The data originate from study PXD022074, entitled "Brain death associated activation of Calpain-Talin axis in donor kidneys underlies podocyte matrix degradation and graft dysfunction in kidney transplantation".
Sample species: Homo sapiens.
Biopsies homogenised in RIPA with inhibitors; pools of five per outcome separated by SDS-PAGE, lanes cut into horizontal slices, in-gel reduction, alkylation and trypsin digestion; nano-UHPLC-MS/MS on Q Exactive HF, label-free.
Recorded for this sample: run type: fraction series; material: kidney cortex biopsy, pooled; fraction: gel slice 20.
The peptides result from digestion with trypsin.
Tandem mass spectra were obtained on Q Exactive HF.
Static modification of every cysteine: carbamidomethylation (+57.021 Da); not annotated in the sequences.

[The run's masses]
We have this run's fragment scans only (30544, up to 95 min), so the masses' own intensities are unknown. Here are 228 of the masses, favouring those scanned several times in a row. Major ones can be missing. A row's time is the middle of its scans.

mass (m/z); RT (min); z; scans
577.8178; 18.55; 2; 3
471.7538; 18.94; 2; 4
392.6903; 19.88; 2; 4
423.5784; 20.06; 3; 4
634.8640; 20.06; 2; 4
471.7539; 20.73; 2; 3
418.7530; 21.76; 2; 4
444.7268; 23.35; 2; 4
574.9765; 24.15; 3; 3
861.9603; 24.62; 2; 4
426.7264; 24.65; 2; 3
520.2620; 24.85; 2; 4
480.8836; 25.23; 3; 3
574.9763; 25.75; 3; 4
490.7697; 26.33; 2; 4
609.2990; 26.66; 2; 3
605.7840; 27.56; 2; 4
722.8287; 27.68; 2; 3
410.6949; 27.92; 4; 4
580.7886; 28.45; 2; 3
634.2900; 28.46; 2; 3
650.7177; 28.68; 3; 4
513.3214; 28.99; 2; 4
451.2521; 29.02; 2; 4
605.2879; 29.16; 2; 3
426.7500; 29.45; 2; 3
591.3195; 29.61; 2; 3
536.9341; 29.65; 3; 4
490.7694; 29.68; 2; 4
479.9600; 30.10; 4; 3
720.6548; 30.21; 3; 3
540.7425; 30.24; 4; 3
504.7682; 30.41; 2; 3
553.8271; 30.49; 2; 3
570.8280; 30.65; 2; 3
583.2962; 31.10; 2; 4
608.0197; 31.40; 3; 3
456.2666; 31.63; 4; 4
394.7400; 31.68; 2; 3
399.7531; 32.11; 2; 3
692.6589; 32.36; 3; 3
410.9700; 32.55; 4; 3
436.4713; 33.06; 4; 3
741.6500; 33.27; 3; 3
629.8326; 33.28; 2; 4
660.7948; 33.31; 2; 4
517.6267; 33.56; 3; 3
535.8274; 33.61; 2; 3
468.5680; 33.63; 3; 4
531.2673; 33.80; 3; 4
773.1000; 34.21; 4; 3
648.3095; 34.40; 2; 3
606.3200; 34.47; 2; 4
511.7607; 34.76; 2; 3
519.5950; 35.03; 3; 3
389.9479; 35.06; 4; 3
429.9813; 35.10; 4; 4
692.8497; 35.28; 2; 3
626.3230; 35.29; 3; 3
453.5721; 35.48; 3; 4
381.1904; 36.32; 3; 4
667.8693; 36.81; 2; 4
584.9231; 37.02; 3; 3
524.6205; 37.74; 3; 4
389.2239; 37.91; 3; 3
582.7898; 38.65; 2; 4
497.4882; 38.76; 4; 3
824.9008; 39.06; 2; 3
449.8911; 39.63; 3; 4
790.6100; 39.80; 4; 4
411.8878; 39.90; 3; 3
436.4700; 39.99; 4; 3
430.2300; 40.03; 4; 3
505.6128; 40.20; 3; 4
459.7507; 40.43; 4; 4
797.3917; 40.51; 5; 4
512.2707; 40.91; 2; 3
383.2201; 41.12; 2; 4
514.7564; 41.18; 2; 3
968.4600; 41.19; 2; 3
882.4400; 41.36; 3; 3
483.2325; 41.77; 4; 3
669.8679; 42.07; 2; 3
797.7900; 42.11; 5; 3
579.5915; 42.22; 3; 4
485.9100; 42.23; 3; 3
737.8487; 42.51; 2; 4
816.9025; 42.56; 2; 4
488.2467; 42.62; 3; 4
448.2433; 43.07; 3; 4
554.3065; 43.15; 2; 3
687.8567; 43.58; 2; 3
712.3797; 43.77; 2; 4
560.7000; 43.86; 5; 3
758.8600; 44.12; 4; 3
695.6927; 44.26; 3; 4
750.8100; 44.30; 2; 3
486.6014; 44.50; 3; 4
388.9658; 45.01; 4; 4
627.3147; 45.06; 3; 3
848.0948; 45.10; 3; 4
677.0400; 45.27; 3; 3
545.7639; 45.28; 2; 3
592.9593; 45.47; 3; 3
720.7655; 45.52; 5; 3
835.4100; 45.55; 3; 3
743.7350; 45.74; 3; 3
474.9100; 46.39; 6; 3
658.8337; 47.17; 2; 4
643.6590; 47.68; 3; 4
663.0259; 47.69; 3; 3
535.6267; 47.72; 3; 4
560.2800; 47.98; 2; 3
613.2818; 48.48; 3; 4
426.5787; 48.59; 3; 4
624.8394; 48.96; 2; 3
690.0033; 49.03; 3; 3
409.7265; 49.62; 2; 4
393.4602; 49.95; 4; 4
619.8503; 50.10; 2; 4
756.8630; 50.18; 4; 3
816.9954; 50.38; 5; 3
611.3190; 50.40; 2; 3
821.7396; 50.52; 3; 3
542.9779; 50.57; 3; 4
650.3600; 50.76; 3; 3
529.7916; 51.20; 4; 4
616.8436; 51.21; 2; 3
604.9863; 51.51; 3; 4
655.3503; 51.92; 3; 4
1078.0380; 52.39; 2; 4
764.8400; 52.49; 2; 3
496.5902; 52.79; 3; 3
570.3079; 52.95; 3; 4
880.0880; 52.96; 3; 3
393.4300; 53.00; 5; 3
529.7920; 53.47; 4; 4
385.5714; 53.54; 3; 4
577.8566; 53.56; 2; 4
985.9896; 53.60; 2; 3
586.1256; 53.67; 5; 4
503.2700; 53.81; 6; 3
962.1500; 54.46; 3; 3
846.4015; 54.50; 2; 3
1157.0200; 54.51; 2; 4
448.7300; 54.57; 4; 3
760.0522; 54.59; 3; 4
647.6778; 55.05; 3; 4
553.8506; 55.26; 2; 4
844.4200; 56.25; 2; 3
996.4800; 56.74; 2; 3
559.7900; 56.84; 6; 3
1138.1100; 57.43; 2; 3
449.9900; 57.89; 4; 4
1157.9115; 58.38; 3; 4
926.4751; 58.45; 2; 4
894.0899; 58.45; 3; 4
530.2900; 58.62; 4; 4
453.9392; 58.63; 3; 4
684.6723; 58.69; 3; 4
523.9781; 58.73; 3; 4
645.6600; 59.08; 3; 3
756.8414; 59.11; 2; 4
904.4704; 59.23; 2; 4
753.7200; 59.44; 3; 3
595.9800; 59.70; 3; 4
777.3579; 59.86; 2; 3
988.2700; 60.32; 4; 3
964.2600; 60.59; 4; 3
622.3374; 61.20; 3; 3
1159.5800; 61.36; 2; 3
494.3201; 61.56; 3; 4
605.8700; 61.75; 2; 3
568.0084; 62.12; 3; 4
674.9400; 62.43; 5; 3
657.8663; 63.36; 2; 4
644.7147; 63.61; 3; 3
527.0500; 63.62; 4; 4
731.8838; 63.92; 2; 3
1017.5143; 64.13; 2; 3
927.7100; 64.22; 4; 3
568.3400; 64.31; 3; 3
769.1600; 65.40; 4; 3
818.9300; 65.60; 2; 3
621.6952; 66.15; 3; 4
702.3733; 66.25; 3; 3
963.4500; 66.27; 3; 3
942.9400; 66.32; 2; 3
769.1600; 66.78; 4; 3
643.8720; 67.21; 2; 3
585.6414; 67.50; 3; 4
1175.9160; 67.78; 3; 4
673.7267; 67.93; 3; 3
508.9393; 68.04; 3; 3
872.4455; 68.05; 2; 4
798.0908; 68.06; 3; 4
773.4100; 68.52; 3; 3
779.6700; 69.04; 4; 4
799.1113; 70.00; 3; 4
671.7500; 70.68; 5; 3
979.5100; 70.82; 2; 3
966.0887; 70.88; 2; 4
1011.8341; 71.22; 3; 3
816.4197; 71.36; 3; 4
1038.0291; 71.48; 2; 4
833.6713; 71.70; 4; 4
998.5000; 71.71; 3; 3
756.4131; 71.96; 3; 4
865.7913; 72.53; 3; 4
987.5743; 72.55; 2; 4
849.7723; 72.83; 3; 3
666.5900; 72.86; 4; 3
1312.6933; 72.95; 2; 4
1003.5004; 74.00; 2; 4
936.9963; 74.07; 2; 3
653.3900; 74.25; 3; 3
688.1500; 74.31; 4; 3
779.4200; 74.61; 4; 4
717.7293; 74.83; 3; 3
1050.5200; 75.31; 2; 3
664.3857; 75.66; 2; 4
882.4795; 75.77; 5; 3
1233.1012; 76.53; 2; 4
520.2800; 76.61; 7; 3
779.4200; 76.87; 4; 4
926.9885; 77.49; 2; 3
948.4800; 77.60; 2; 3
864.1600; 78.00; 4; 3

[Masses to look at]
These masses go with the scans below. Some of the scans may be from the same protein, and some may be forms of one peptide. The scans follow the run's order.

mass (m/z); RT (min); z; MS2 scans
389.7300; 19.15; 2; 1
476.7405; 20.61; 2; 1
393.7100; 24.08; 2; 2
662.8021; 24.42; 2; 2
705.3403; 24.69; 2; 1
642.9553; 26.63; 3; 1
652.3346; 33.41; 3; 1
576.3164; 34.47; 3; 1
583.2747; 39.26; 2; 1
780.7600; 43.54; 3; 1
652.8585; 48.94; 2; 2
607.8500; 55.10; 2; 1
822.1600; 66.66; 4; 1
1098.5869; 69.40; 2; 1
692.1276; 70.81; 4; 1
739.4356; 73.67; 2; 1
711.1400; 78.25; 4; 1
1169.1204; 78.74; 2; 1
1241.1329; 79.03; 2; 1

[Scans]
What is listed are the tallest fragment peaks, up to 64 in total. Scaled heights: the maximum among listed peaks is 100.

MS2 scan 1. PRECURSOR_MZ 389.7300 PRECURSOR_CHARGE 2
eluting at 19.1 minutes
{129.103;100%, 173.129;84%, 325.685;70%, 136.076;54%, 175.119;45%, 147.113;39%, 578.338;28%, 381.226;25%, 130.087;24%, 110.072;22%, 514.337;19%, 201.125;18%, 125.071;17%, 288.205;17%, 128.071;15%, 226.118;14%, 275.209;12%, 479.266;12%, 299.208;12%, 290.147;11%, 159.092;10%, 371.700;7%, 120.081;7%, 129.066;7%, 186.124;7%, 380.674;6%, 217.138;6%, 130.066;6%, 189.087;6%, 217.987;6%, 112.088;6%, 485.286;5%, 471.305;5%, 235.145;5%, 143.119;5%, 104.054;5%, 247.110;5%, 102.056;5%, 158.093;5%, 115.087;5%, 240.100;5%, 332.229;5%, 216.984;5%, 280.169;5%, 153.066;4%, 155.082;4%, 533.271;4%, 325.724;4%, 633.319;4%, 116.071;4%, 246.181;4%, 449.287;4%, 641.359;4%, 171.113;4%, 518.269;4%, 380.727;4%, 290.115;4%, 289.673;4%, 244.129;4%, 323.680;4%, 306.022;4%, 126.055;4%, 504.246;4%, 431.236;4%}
Sequences that fit:
#1 SLVM[Oxidation]GKK (confidence 98%)
Protein: Pseudouridine-5'-phosphatase (PUDP, Q08623)
Explained peaks: 147.113: y1 +K, 275.209: y2 +K, 332.229: y3 +G, 479.266: y4 +M[Oxidation], 578.338: y5 +V, 289.673: y5^2+, 201.125: b2 +SL, 504.246: b5 +VM[Oxidation]G, 129.103: y1-H2O, 130.087: y1-NH3, 514.337: y5-CH4SO, 173.129: a2, 380.727: p-H2O^2+, 104.054: immonium M

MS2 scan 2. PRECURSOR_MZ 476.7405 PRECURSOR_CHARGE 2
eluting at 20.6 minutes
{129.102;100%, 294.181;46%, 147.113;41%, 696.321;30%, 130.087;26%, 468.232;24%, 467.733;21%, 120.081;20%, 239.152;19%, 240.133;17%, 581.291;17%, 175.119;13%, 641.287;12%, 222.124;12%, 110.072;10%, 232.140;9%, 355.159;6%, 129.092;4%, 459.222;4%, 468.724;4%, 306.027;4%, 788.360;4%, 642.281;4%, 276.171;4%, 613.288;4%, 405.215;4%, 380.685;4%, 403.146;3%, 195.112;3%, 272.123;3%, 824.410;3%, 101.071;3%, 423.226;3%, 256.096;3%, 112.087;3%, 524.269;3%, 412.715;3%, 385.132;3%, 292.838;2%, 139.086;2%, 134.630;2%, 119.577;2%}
Sequences that fit:
#1 QKDGTEFK (confidence 99%)
Protein: Large ribosomal subunit protein mL62 (MRPL58, Q14197)
Explained peaks: 147.113: y1 +K, 294.181: y2 +F, 423.226: y3 +E, 524.269: y4 +T, 581.291: y5 +G, 696.321: y6 +D, 824.410: y7 +K, 412.715: y7^2+, 129.102: y1-H2O, 130.087: y1-NH3, 276.171: y2-H2O, 405.215: y3-H2O, 239.152: b2-H2O, 240.133: b2-NH3, 355.159: b3-NH3, 641.287: b6-H2O, 642.281: b6-NH3, 788.360: b7-H2O, 101.071: a1, 467.733: p-H2O^2+, 468.232: p-NH3^2+, 403.146: int(DGTE), 120.081: immonium F

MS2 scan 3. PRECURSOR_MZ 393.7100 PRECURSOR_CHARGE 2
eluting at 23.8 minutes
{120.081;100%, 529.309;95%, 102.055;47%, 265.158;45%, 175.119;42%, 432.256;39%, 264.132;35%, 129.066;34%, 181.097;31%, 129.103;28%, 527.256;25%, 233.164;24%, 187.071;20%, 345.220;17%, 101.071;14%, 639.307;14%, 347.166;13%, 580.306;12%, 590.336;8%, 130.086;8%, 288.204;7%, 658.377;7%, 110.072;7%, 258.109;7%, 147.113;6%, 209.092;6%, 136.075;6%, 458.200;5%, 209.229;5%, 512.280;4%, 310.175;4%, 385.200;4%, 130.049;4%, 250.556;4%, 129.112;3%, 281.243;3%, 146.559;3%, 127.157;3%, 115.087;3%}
Sequences that fit:
#1 AGEPSGLR (confidence 99%)
Protein: Coatomer subunit zeta-2 (COPZ2, Q9P299)
Explained peaks: 175.119: y1 +R, 288.204: y2 +L, 432.256: y4 +SG, 529.309: y5 +P, 265.158: y5^2+, 129.066: b2 +AG, 258.109: b3 +E, 512.280: y5-NH3, 101.071: a2, 385.200: p-NH3^2+, 187.071: int(GE), 102.055: immonium E, 129.112: immonium R

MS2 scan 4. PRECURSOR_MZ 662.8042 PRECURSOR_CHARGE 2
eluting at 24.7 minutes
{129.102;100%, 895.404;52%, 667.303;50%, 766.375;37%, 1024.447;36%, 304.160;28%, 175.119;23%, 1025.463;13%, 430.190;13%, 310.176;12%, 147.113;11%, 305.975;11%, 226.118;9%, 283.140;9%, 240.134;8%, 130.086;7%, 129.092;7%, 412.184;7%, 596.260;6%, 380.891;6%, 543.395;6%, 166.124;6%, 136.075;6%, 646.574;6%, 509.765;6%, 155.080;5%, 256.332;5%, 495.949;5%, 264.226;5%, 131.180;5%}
Sequences that fit:
#1 GDKEEVAYEER (confidence 99%)
Protein: Heme-binding protein 1 (HEBP1, Q9NRV9)
Explained peaks: 175.119: y1 +R, 304.160: y2 +E, 596.260: y4 +YE, 667.303: y5 +A, 766.375: y6 +V, 895.404: y7 +E, 1024.447: y8 +E, 430.190: b4, 283.140: b3-H2O, 412.184: b4-H2O, 136.075: immonium Y

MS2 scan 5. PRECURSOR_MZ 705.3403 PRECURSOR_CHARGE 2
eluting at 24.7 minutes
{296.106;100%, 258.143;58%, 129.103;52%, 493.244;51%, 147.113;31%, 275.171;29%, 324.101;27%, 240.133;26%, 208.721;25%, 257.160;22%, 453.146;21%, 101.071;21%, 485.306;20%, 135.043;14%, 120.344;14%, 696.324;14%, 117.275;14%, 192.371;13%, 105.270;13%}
Sequences that fit:
#1 CYEEKQSPLQK (confidence 99%)
Protein: COMM domain-containing protein 4 (COMMD4, Q9H0A8)
Explained peaks: 147.113: y1 +K, 275.171: y2 +Q, 485.306: y4 +PL, 324.101: b2 +CY, 453.146: b3 +E, 129.103: y1-H2O, 257.160: y2-H2O, 258.143: y2-NH3, 296.106: a2, 101.071: immonium Q

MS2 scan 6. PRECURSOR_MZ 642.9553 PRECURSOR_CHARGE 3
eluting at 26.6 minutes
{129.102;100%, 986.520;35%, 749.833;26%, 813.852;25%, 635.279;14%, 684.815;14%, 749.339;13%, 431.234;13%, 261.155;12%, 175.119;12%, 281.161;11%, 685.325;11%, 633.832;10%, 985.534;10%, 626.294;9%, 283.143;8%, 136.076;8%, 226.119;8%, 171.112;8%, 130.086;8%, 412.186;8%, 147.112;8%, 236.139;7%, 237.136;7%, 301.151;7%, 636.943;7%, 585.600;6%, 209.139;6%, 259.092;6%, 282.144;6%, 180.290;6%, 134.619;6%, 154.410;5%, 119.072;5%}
Sequences that fit:
#1 GDKEEVAYEERACEGGK (confidence 90%)
Protein: Heme-binding protein 1 (HEBP1, Q9NRV9)
Explained peaks: 147.112: y1 +K, 261.155: y3 +GG, 635.279: y11^2+, 684.815: y12^2+ +V, 749.339: y13^2+ +E, 813.852: y14^2+ +E, 301.151: b3 +GDK, 129.102: y1-H2O, 130.086: y1-NH3, 283.143: b3-H2O, 412.186: b4-H2O, 636.943: p-H2O^3+, 136.076: immonium Y

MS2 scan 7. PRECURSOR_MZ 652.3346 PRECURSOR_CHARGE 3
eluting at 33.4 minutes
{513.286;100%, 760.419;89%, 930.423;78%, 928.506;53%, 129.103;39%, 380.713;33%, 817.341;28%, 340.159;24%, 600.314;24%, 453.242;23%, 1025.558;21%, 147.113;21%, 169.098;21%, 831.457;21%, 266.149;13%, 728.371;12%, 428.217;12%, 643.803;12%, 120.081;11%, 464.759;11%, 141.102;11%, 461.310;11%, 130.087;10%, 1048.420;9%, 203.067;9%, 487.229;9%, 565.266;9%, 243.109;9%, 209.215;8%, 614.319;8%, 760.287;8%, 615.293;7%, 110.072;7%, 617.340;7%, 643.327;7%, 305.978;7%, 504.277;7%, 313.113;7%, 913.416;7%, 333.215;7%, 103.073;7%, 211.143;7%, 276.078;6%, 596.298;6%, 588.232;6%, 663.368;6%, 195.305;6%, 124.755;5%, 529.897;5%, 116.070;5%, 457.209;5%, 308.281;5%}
Sequences that fit:
#1 IPNQFQSDPPAPSDKSVK (confidence 99%)
Protein: Heme-binding protein 1 (HEBP1, Q9NRV9)
Explained peaks: 147.113: y1 +K, 333.215: y3 +SV, 461.310: y4 +K, 663.368: y6 +SD, 760.419: y7 +P, 380.713: y7^2+, 831.457: y8 +A, 928.506: y9 +P, 464.759: y9^2+, 1025.558: y10 +P, 513.286: y10^2+, 614.319: y12^2+ +SD, 211.143: b2 +IP, 453.242: b4 +NQ, 600.314: b5 +F, 728.371: b6 +Q, 930.423: b8 +SD, 129.103: y1-H2O, 130.087: y1-NH3, 504.277: y10-H2O^2+, 913.416: b8-NH3, 141.102: int(PA-CO), 169.098: int(PA), 203.067: int(SD), 243.109: int(NQ), 266.149: int(PPA), 340.159: int(PNQ), 428.217: int(PSDK), 487.229: int(PNQF), 120.081: immonium F

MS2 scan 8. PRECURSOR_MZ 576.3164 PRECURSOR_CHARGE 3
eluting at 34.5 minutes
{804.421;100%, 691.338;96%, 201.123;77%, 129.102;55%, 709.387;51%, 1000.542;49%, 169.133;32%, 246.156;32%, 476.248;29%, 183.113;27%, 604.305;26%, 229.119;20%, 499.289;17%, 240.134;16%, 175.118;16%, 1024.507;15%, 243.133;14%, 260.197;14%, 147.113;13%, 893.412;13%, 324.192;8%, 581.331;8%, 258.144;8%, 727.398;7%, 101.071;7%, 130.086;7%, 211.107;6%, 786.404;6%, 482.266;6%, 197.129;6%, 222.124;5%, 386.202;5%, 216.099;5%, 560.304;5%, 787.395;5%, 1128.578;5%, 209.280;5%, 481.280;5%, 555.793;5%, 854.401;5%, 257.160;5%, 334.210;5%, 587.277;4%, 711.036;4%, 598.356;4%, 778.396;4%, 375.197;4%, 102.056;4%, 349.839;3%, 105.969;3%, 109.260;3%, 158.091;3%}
Sequences that fit:
#1 EVLEKQPVLSQTEAR (confidence 99%)
Protein: Proteasome subunit beta type-4 (PSMB4, P28070)
Explained peaks: 175.118: y1 +R, 246.156: y2 +A, 375.197: y3 +E, 476.248: y4 +T, 604.305: y5 +Q, 691.338: y6 +S, 804.421: y7 +L, 1000.542: y9 +PV, 229.119: b2 +EV, 727.398: b6, 158.091: y1-NH3, 587.277: y5-NH3, 786.404: y7-H2O, 787.395: y7-NH3, 555.793: y10-H2O^2+, 211.107: b2-H2O, 324.192: b3-H2O, 581.331: b5-H2O, 709.387: b6-H2O, 102.056: a1, 201.123: a2, 169.133: int(PV-CO), 197.129: int(PV), 216.099: int(SQ), 240.134: int(EK-H2O), 243.133: int(LE), 257.160: int(KQ), 258.144: int(EK), 386.202: int(EKQ), 499.289: int(LEKQ), 101.071: immonium Q

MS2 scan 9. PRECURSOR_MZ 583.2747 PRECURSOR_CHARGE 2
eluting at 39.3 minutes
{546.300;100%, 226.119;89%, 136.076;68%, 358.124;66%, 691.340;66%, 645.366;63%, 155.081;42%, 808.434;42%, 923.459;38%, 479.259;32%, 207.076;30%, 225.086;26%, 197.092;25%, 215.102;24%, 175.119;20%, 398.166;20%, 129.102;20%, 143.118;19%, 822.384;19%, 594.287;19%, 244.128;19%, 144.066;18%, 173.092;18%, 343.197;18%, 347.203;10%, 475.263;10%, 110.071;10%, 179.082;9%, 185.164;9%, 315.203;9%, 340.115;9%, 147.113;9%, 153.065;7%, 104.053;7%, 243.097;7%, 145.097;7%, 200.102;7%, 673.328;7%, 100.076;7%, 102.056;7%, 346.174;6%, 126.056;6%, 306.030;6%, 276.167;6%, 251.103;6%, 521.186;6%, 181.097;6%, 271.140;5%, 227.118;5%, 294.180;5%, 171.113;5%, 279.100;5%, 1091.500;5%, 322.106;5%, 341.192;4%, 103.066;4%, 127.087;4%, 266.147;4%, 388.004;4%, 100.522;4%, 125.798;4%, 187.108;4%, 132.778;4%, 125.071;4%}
Sequences that fit:
#1 [Acetyl]-EADYVAQATR (confidence 75%)
Protein: Heme-binding protein 1 (HEBP1, Q9NRV9), if the peptide is right
Explained peaks: 175.119: y1 +R, 276.167: y2 +T, 347.203: y3 +A, 475.263: y4 +Q, 546.300: y5 +A, 645.366: y6 +V, 808.434: y7 +Y, 923.459: y8 +D, 243.097: b2 +[Acetyl]-EA, 358.124: b3 +D, 521.186: b4 +Y, 225.086: b2-H2O, 340.115: b3-H2O, 144.066: a1, 215.102: a2, 143.118: int(VA-CO), 145.097: int(AT-CO), 155.081: int(AT-H2O), 171.113: int(VA), 173.092: int(AT), 200.102: int(AQ), 251.103: int(DY-CO), 271.140: int(AQA), 279.100: int(DY), 102.056: immonium E, 136.076: immonium Y

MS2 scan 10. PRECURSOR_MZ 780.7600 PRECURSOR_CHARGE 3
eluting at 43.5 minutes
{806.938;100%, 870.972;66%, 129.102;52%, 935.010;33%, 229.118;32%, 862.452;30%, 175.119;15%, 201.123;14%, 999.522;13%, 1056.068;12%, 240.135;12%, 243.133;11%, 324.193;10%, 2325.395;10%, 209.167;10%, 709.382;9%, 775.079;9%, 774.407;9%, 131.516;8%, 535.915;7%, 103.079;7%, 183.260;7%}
Sequences that fit:
#1 EVLEKQPVLSQTEARDLVER at M+1 (confidence 90%)
Protein: Proteasome subunit beta type-4 (PSMB4, P28070)
Explained peaks: 175.119: y1 +R, 806.938: y14^2+, 870.972: y15^2+ +Q, 935.010: y16^2+ +K, 999.522: y17^2+ +E, 1056.068: y18^2+ +L, 229.118: b2 +EV, 862.452: y15-NH3^2+, 324.193: b3-H2O, 709.382: b6-H2O, 201.123: a2, 774.407: p-H2O^3+, 243.133: int(LE)

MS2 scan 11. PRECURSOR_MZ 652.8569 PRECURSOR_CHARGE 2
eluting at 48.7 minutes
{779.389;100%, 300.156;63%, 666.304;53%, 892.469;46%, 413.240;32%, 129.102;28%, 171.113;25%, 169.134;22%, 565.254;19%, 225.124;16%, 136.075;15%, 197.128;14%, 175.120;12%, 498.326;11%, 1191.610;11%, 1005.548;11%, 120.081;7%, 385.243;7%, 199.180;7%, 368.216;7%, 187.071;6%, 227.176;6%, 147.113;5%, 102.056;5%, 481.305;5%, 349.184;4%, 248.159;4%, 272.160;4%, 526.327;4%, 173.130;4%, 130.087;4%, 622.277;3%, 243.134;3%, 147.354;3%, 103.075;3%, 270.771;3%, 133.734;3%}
Sequences that fit:
#1 LGELILTSESSR (confidence 99%)
Protein: Large ribosomal subunit protein mL62 (MRPL58, Q14197)
Explained peaks: 175.120: y1 +R, 349.184: y3 +SS, 565.254: y5 +SE, 666.304: y6 +T, 779.389: y7 +L, 892.469: y8 +I, 1005.548: y9 +L, 1191.610: y11 +GE, 171.113: b2 +LG, 300.156: b3 +E, 413.240: b4 +L, 526.327: b5 +I, 272.160: a3, 385.243: a4, 498.326: a5, 187.071: int(GE), 199.180: int(LI-CO), 225.124: int(EL-H2O), 227.176: int(LI), 243.134: int(EL), 102.056: immonium E

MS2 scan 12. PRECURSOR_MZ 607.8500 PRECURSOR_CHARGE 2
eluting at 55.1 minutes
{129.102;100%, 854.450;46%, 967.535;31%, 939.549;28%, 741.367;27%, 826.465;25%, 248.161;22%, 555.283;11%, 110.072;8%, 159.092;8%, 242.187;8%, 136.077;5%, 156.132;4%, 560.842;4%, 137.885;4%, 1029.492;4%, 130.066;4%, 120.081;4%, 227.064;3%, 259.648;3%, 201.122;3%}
Sequences that fit:
#1 [Acetyl]-RNEIWLLKT (confidence 70%)
Protein: Heme-binding protein 1 (HEBP1, Q9NRV9), if the peptide is right
Explained peaks: 248.161: y2 +KT, 555.283: b4, 741.367: b5 +W, 854.450: b6 +L, 967.535: b7 +L, 242.187: int(LK), 159.092: immonium W

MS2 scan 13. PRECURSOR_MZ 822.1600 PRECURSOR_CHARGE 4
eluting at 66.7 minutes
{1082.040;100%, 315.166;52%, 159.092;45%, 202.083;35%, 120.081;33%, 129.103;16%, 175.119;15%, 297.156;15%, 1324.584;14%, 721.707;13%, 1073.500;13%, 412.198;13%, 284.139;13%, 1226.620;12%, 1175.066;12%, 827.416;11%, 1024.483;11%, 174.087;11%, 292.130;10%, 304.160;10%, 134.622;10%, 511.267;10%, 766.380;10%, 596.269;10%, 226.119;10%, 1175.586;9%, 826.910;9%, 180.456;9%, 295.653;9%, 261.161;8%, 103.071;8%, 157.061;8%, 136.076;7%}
Sequences that fit:
#1 NSLFGSVETWPWQVLSKGDKEEVAYEER at M+2 (confidence 90%)
Protein: Heme-binding protein 1 (HEBP1, Q9NRV9)
Explained peaks: 175.119: y1 +R, 304.160: y2 +E, 596.269: y4 +YE, 766.380: y6 +VA, 826.910: y14^2+, 1082.040: y18^2+, 1175.066: y19^2+ +W, 202.083: b2 +NS, 315.166: b3 +L, 297.156: b3-H2O, 174.087: a2, 261.161: int(LF), 284.139: int(WP), 292.130: int(FGS), 412.198: int(PWQ), 511.267: int(PWQV), 120.081: immonium F, 136.076: immonium Y, 159.092: immonium W, 827.416: y14^2+ 13C

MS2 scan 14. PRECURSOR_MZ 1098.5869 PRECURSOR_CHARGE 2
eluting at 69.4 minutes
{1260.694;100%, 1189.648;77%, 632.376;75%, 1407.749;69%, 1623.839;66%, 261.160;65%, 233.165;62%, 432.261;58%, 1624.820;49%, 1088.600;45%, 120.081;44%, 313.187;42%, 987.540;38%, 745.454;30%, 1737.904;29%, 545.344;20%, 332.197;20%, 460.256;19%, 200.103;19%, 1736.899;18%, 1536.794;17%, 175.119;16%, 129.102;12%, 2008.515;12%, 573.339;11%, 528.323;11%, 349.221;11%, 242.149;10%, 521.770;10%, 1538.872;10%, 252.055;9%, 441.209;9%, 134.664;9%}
Sequences that fit:
#1 FLAQLSEFATTNQISLGSLR (confidence 99%)
Protein: COMM domain-containing protein 7 (COMMD7, Q86VX2)
Explained peaks: 175.119: y1 +R, 432.261: y4 +GSL, 545.344: y5 +L, 632.376: y6 +S, 745.454: y7 +I, 987.540: y9 +NQ, 1088.600: y10 +T, 1189.648: y11 +T, 1260.694: y12 +A, 1407.749: y13 +F, 1536.794: y14 +E, 1623.839: y15 +S, 1736.899: y16 +L, 261.160: b2 +FL, 332.197: b3 +A, 460.256: b4 +Q, 573.339: b5 +L, 528.323: y5-NH3, 233.165: a2, 200.103: int(AQ), 242.149: int(QL), 313.187: int(LAQ), 120.081: immonium F, 1737.904: y16 13C

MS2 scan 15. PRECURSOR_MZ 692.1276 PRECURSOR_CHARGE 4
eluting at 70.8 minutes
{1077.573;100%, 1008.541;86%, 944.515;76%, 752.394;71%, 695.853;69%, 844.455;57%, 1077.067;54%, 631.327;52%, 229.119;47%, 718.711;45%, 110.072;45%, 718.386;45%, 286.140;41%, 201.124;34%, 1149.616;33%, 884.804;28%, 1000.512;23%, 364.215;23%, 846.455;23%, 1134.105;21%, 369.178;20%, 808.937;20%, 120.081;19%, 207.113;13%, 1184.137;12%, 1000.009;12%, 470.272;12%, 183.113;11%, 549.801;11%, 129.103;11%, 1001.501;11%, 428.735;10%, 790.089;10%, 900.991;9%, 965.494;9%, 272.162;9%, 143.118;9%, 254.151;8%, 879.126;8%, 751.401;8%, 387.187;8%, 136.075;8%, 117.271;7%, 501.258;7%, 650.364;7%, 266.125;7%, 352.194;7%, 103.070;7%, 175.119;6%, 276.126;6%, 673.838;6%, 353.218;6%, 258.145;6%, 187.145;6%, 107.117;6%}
Sequences that fit:
#1 KEGLAPPSPSLVSDLLSELNISEIQK at M+1 (confidence 35%)
Protein: Protein bicaudal D homolog 2 (BICD2, Q8TD16), if the peptide is right
Explained peaks: 751.401: y13^2+, 844.455: y15^2+ +VS, 900.991: y16^2+ +L, 944.515: y17^2+ +S, 258.145: b2 +KE, 1077.573: b11, 846.455: b17^2+

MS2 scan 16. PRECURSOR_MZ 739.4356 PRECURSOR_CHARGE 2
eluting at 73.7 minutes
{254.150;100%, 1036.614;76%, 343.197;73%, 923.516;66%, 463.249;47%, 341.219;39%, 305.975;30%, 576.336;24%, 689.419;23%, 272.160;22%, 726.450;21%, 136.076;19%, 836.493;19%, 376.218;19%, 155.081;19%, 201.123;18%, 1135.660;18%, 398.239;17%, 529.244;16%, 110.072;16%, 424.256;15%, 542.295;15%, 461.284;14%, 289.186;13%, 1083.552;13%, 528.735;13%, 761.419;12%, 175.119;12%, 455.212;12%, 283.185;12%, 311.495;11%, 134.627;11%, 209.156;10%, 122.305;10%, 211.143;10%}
Sequences that fit:
#1 ATVAVLSFILSSAAK (confidence 99%)
Protein: COMM domain-containing protein 4 (COMMD4, Q9H0A8)
Explained peaks: 289.186: y3 +AAK, 376.218: y4 +S, 463.249: y5 +S, 576.336: y6 +L, 689.419: y7 +I, 836.493: y8 +F, 923.516: y9 +S, 1036.614: y10 +L, 1135.660: y11 +V, 272.160: b3 +ATV, 343.197: b4 +A, 201.123: y2-NH3, 155.081: b2-H2O, 254.150: b3-H2O, 424.256: b5-H2O

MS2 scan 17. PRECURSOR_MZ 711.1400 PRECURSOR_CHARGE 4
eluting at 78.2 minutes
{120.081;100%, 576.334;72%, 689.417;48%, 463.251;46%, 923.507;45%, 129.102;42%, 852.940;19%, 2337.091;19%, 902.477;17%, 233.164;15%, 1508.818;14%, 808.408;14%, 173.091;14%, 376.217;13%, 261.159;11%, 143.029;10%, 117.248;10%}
Sequences that fit:
#1 LTADAKFESGDVKATVAVLSFILSSAAK at M+2 (confidence 90%)
Protein: COMM domain-containing protein 4 (COMMD4, Q9H0A8)
Explained peaks: 376.217: y4, 463.251: y5 +S, 576.334: y6 +L, 689.417: y7 +I, 923.507: y9 +SF, 852.940: b17^2+, 902.477: b18^2+ +V, 129.102: y1-H2O, 808.408: b16-H2O^2+, 173.091: int(TA), 233.164: int(FI-CO), 261.159: int(FI), 120.081: immonium F

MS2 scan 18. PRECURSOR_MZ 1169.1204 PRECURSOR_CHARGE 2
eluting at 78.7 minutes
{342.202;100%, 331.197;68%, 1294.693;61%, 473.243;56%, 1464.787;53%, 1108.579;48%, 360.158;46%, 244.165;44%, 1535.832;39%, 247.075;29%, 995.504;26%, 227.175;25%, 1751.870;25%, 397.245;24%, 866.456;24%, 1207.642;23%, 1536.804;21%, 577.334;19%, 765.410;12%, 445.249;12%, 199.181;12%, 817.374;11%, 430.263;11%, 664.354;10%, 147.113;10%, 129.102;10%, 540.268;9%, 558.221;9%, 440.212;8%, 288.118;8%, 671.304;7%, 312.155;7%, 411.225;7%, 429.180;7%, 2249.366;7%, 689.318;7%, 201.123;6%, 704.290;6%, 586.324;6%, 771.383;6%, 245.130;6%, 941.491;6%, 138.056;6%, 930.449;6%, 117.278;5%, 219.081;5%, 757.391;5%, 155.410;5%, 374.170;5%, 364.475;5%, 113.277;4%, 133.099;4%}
Sequences that fit:
#1 LIDMLSEAGLSVIETTSFVSPK (confidence 99%)
Protein: Hydroxymethylglutaryl-CoA lyase, mitochondrial (HMGCL, P35914)
Explained peaks: 147.113: y1 +K, 244.165: y2 +P, 331.197: y3 +S, 430.263: y4 +V, 577.334: y5 +F, 664.354: y6 +S, 765.410: y7 +T, 866.456: y8 +T, 995.504: y9 +E, 1108.579: y10 +I, 1207.642: y11 +V, 1294.693: y12 +S, 1464.787: y14 +GL, 1535.832: y15 +A, 227.175: b2 +LI, 342.202: b3 +D, 473.243: b4 +M, 586.324: b5 +L, 930.449: b9, 129.102: y1-H2O, 199.181: a2, 445.249: a4, 201.123: int(LS), 219.081: int(DM-CO), 245.130: int(ML), 247.075: int(DM), 288.118: int(SEA), 360.158: int(IDM)

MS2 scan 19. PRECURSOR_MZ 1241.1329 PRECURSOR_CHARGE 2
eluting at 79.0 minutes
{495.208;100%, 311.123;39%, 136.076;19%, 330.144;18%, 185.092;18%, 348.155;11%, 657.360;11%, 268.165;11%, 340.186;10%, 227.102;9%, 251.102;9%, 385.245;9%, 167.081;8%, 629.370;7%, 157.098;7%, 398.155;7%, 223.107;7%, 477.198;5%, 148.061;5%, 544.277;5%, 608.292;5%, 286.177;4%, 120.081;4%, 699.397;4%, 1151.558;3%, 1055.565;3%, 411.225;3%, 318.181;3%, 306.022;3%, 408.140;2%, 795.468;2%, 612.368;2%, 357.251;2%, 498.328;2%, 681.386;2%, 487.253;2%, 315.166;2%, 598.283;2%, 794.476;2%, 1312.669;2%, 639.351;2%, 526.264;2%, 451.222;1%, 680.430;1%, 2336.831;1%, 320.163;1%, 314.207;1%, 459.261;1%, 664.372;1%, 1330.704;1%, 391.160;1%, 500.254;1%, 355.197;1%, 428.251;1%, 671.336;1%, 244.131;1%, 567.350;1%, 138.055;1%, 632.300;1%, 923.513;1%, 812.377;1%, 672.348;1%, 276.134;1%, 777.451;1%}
Sequences that fit:
#1 ATLVLNSLQDFQPELFGLPSYE (confidence 99%)
Protein: Pseudouridine-5'-phosphatase (PUDP, Q08623)
Explained peaks: 148.061: y1 +E, 311.123: y2 +Y, 398.155: y3 +S, 495.208: y4 +P, 608.292: y5 +L, 812.377: y7 +FG, 1151.558: y10 +PEL, 286.177: b3 +ATL, 385.245: b4 +V, 498.328: b5 +L, 612.368: b6 +N, 699.397: b7 +S, 1055.565: b10 +LQD, 1330.704: b12 +FQ, 477.198: y4-H2O, 268.165: b3-H2O, 681.386: b7-H2O, 794.476: b8-H2O, 795.468: b8-NH3, 923.513: b9-NH3, 1312.669: b12-H2O, 357.251: a4, 157.098: int(PS-CO), 167.081: int(PS-H2O), 185.092: int(PS), 223.107: int(SY-CO), 227.102: int(PE), 251.102: int(SY), 276.134: int(FQ), 314.207: int(TLV), 315.166: int(LNS), 318.181: int(LFG), 330.144: int(PSY-H2O), 340.186: int(PEL), 348.155: int(PSY), 355.197: int(GLPS), 391.160: int(QDF), 428.251: int(LNSL), 487.253: int(PELF), 544.277: int(PELFG), 657.360: int(PELFGL), 120.081: immonium F, 136.076: immonium Y

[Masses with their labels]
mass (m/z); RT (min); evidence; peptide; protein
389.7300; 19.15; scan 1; SLVM[Oxidation]GKK; PUDP
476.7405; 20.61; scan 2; QKDGTEFK; MRPL58
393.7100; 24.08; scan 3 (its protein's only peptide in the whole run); AGEPSGLR; COPZ2 (rests on one peptide)
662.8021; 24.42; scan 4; GDKEEVAYEER; HEBP1
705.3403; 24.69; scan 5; CYEEKQSPLQK; COMMD4
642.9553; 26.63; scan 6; GDKEEVAYEERACEGGK; HEBP1
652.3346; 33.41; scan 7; IPNQFQSDPPAPSDKSVK; HEBP1
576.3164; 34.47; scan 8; EVLEKQPVLSQTEAR; PSMB4
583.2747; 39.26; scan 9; [Acetyl]-EADYVAQATR (uncertain); HEBP1, if the peptide is right
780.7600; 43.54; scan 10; EVLEKQPVLSQTEARDLVER at M+1; PSMB4
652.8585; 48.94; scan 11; LGELILTSESSR; MRPL58
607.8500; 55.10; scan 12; [Acetyl]-RNEIWLLKT (uncertain); HEBP1, if the peptide is right
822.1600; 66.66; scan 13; NSLFGSVETWPWQVLSKGDKEEVAYEER at M+2; HEBP1
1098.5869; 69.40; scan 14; FLAQLSEFATTNQISLGSLR; COMMD7
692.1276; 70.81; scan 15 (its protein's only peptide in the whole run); KEGLAPPSPSLVSDLLSELNISEIQK at M+1 (only a guess); BICD2, if the peptide is right (rests on one peptide)
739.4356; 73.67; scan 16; ATVAVLSFILSSAAK; COMMD4
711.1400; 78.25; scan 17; LTADAKFESGDVKATVAVLSFILSSAAK at M+2; COMMD4
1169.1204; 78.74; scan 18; LIDMLSEAGLSVIETTSFVSPK; HMGCL
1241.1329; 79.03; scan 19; ATLVLNSLQDFQPELFGLPSYE; PUDP

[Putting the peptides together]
- Scans 1 and 19: 2 peptides of Pseudouridine-5'-phosphatase (PUDP, Q08623). These scans cover residues 47-53 and 207-228 of its 228 residues.
- Scans 2 and 11: 2 peptides of Large ribosomal subunit protein mL62 (MRPL58, Q14197). These scans cover residues 33-40 and 130-141 of its 206 residues.
- Scans 4, 6, 7 and 13: 4 peptides of Heme-binding protein 1 (HEBP1, Q9NRV9). These scans cover residues 7-40 and 104-121 of its 189 residues. Scans 9 and 12 may belong here too.
- Scans 5, 16 and 17: 3 peptides of COMM domain-containing protein 4 (COMMD4, Q9H0A8). These scans cover residues 54-81 and 109-119 of its 199 residues.
- Scans 8 and 10: 2 peptides of Proteasome subunit beta type-4 (PSMB4, P28070). These scans cover residues 197-216 of its 264 residues.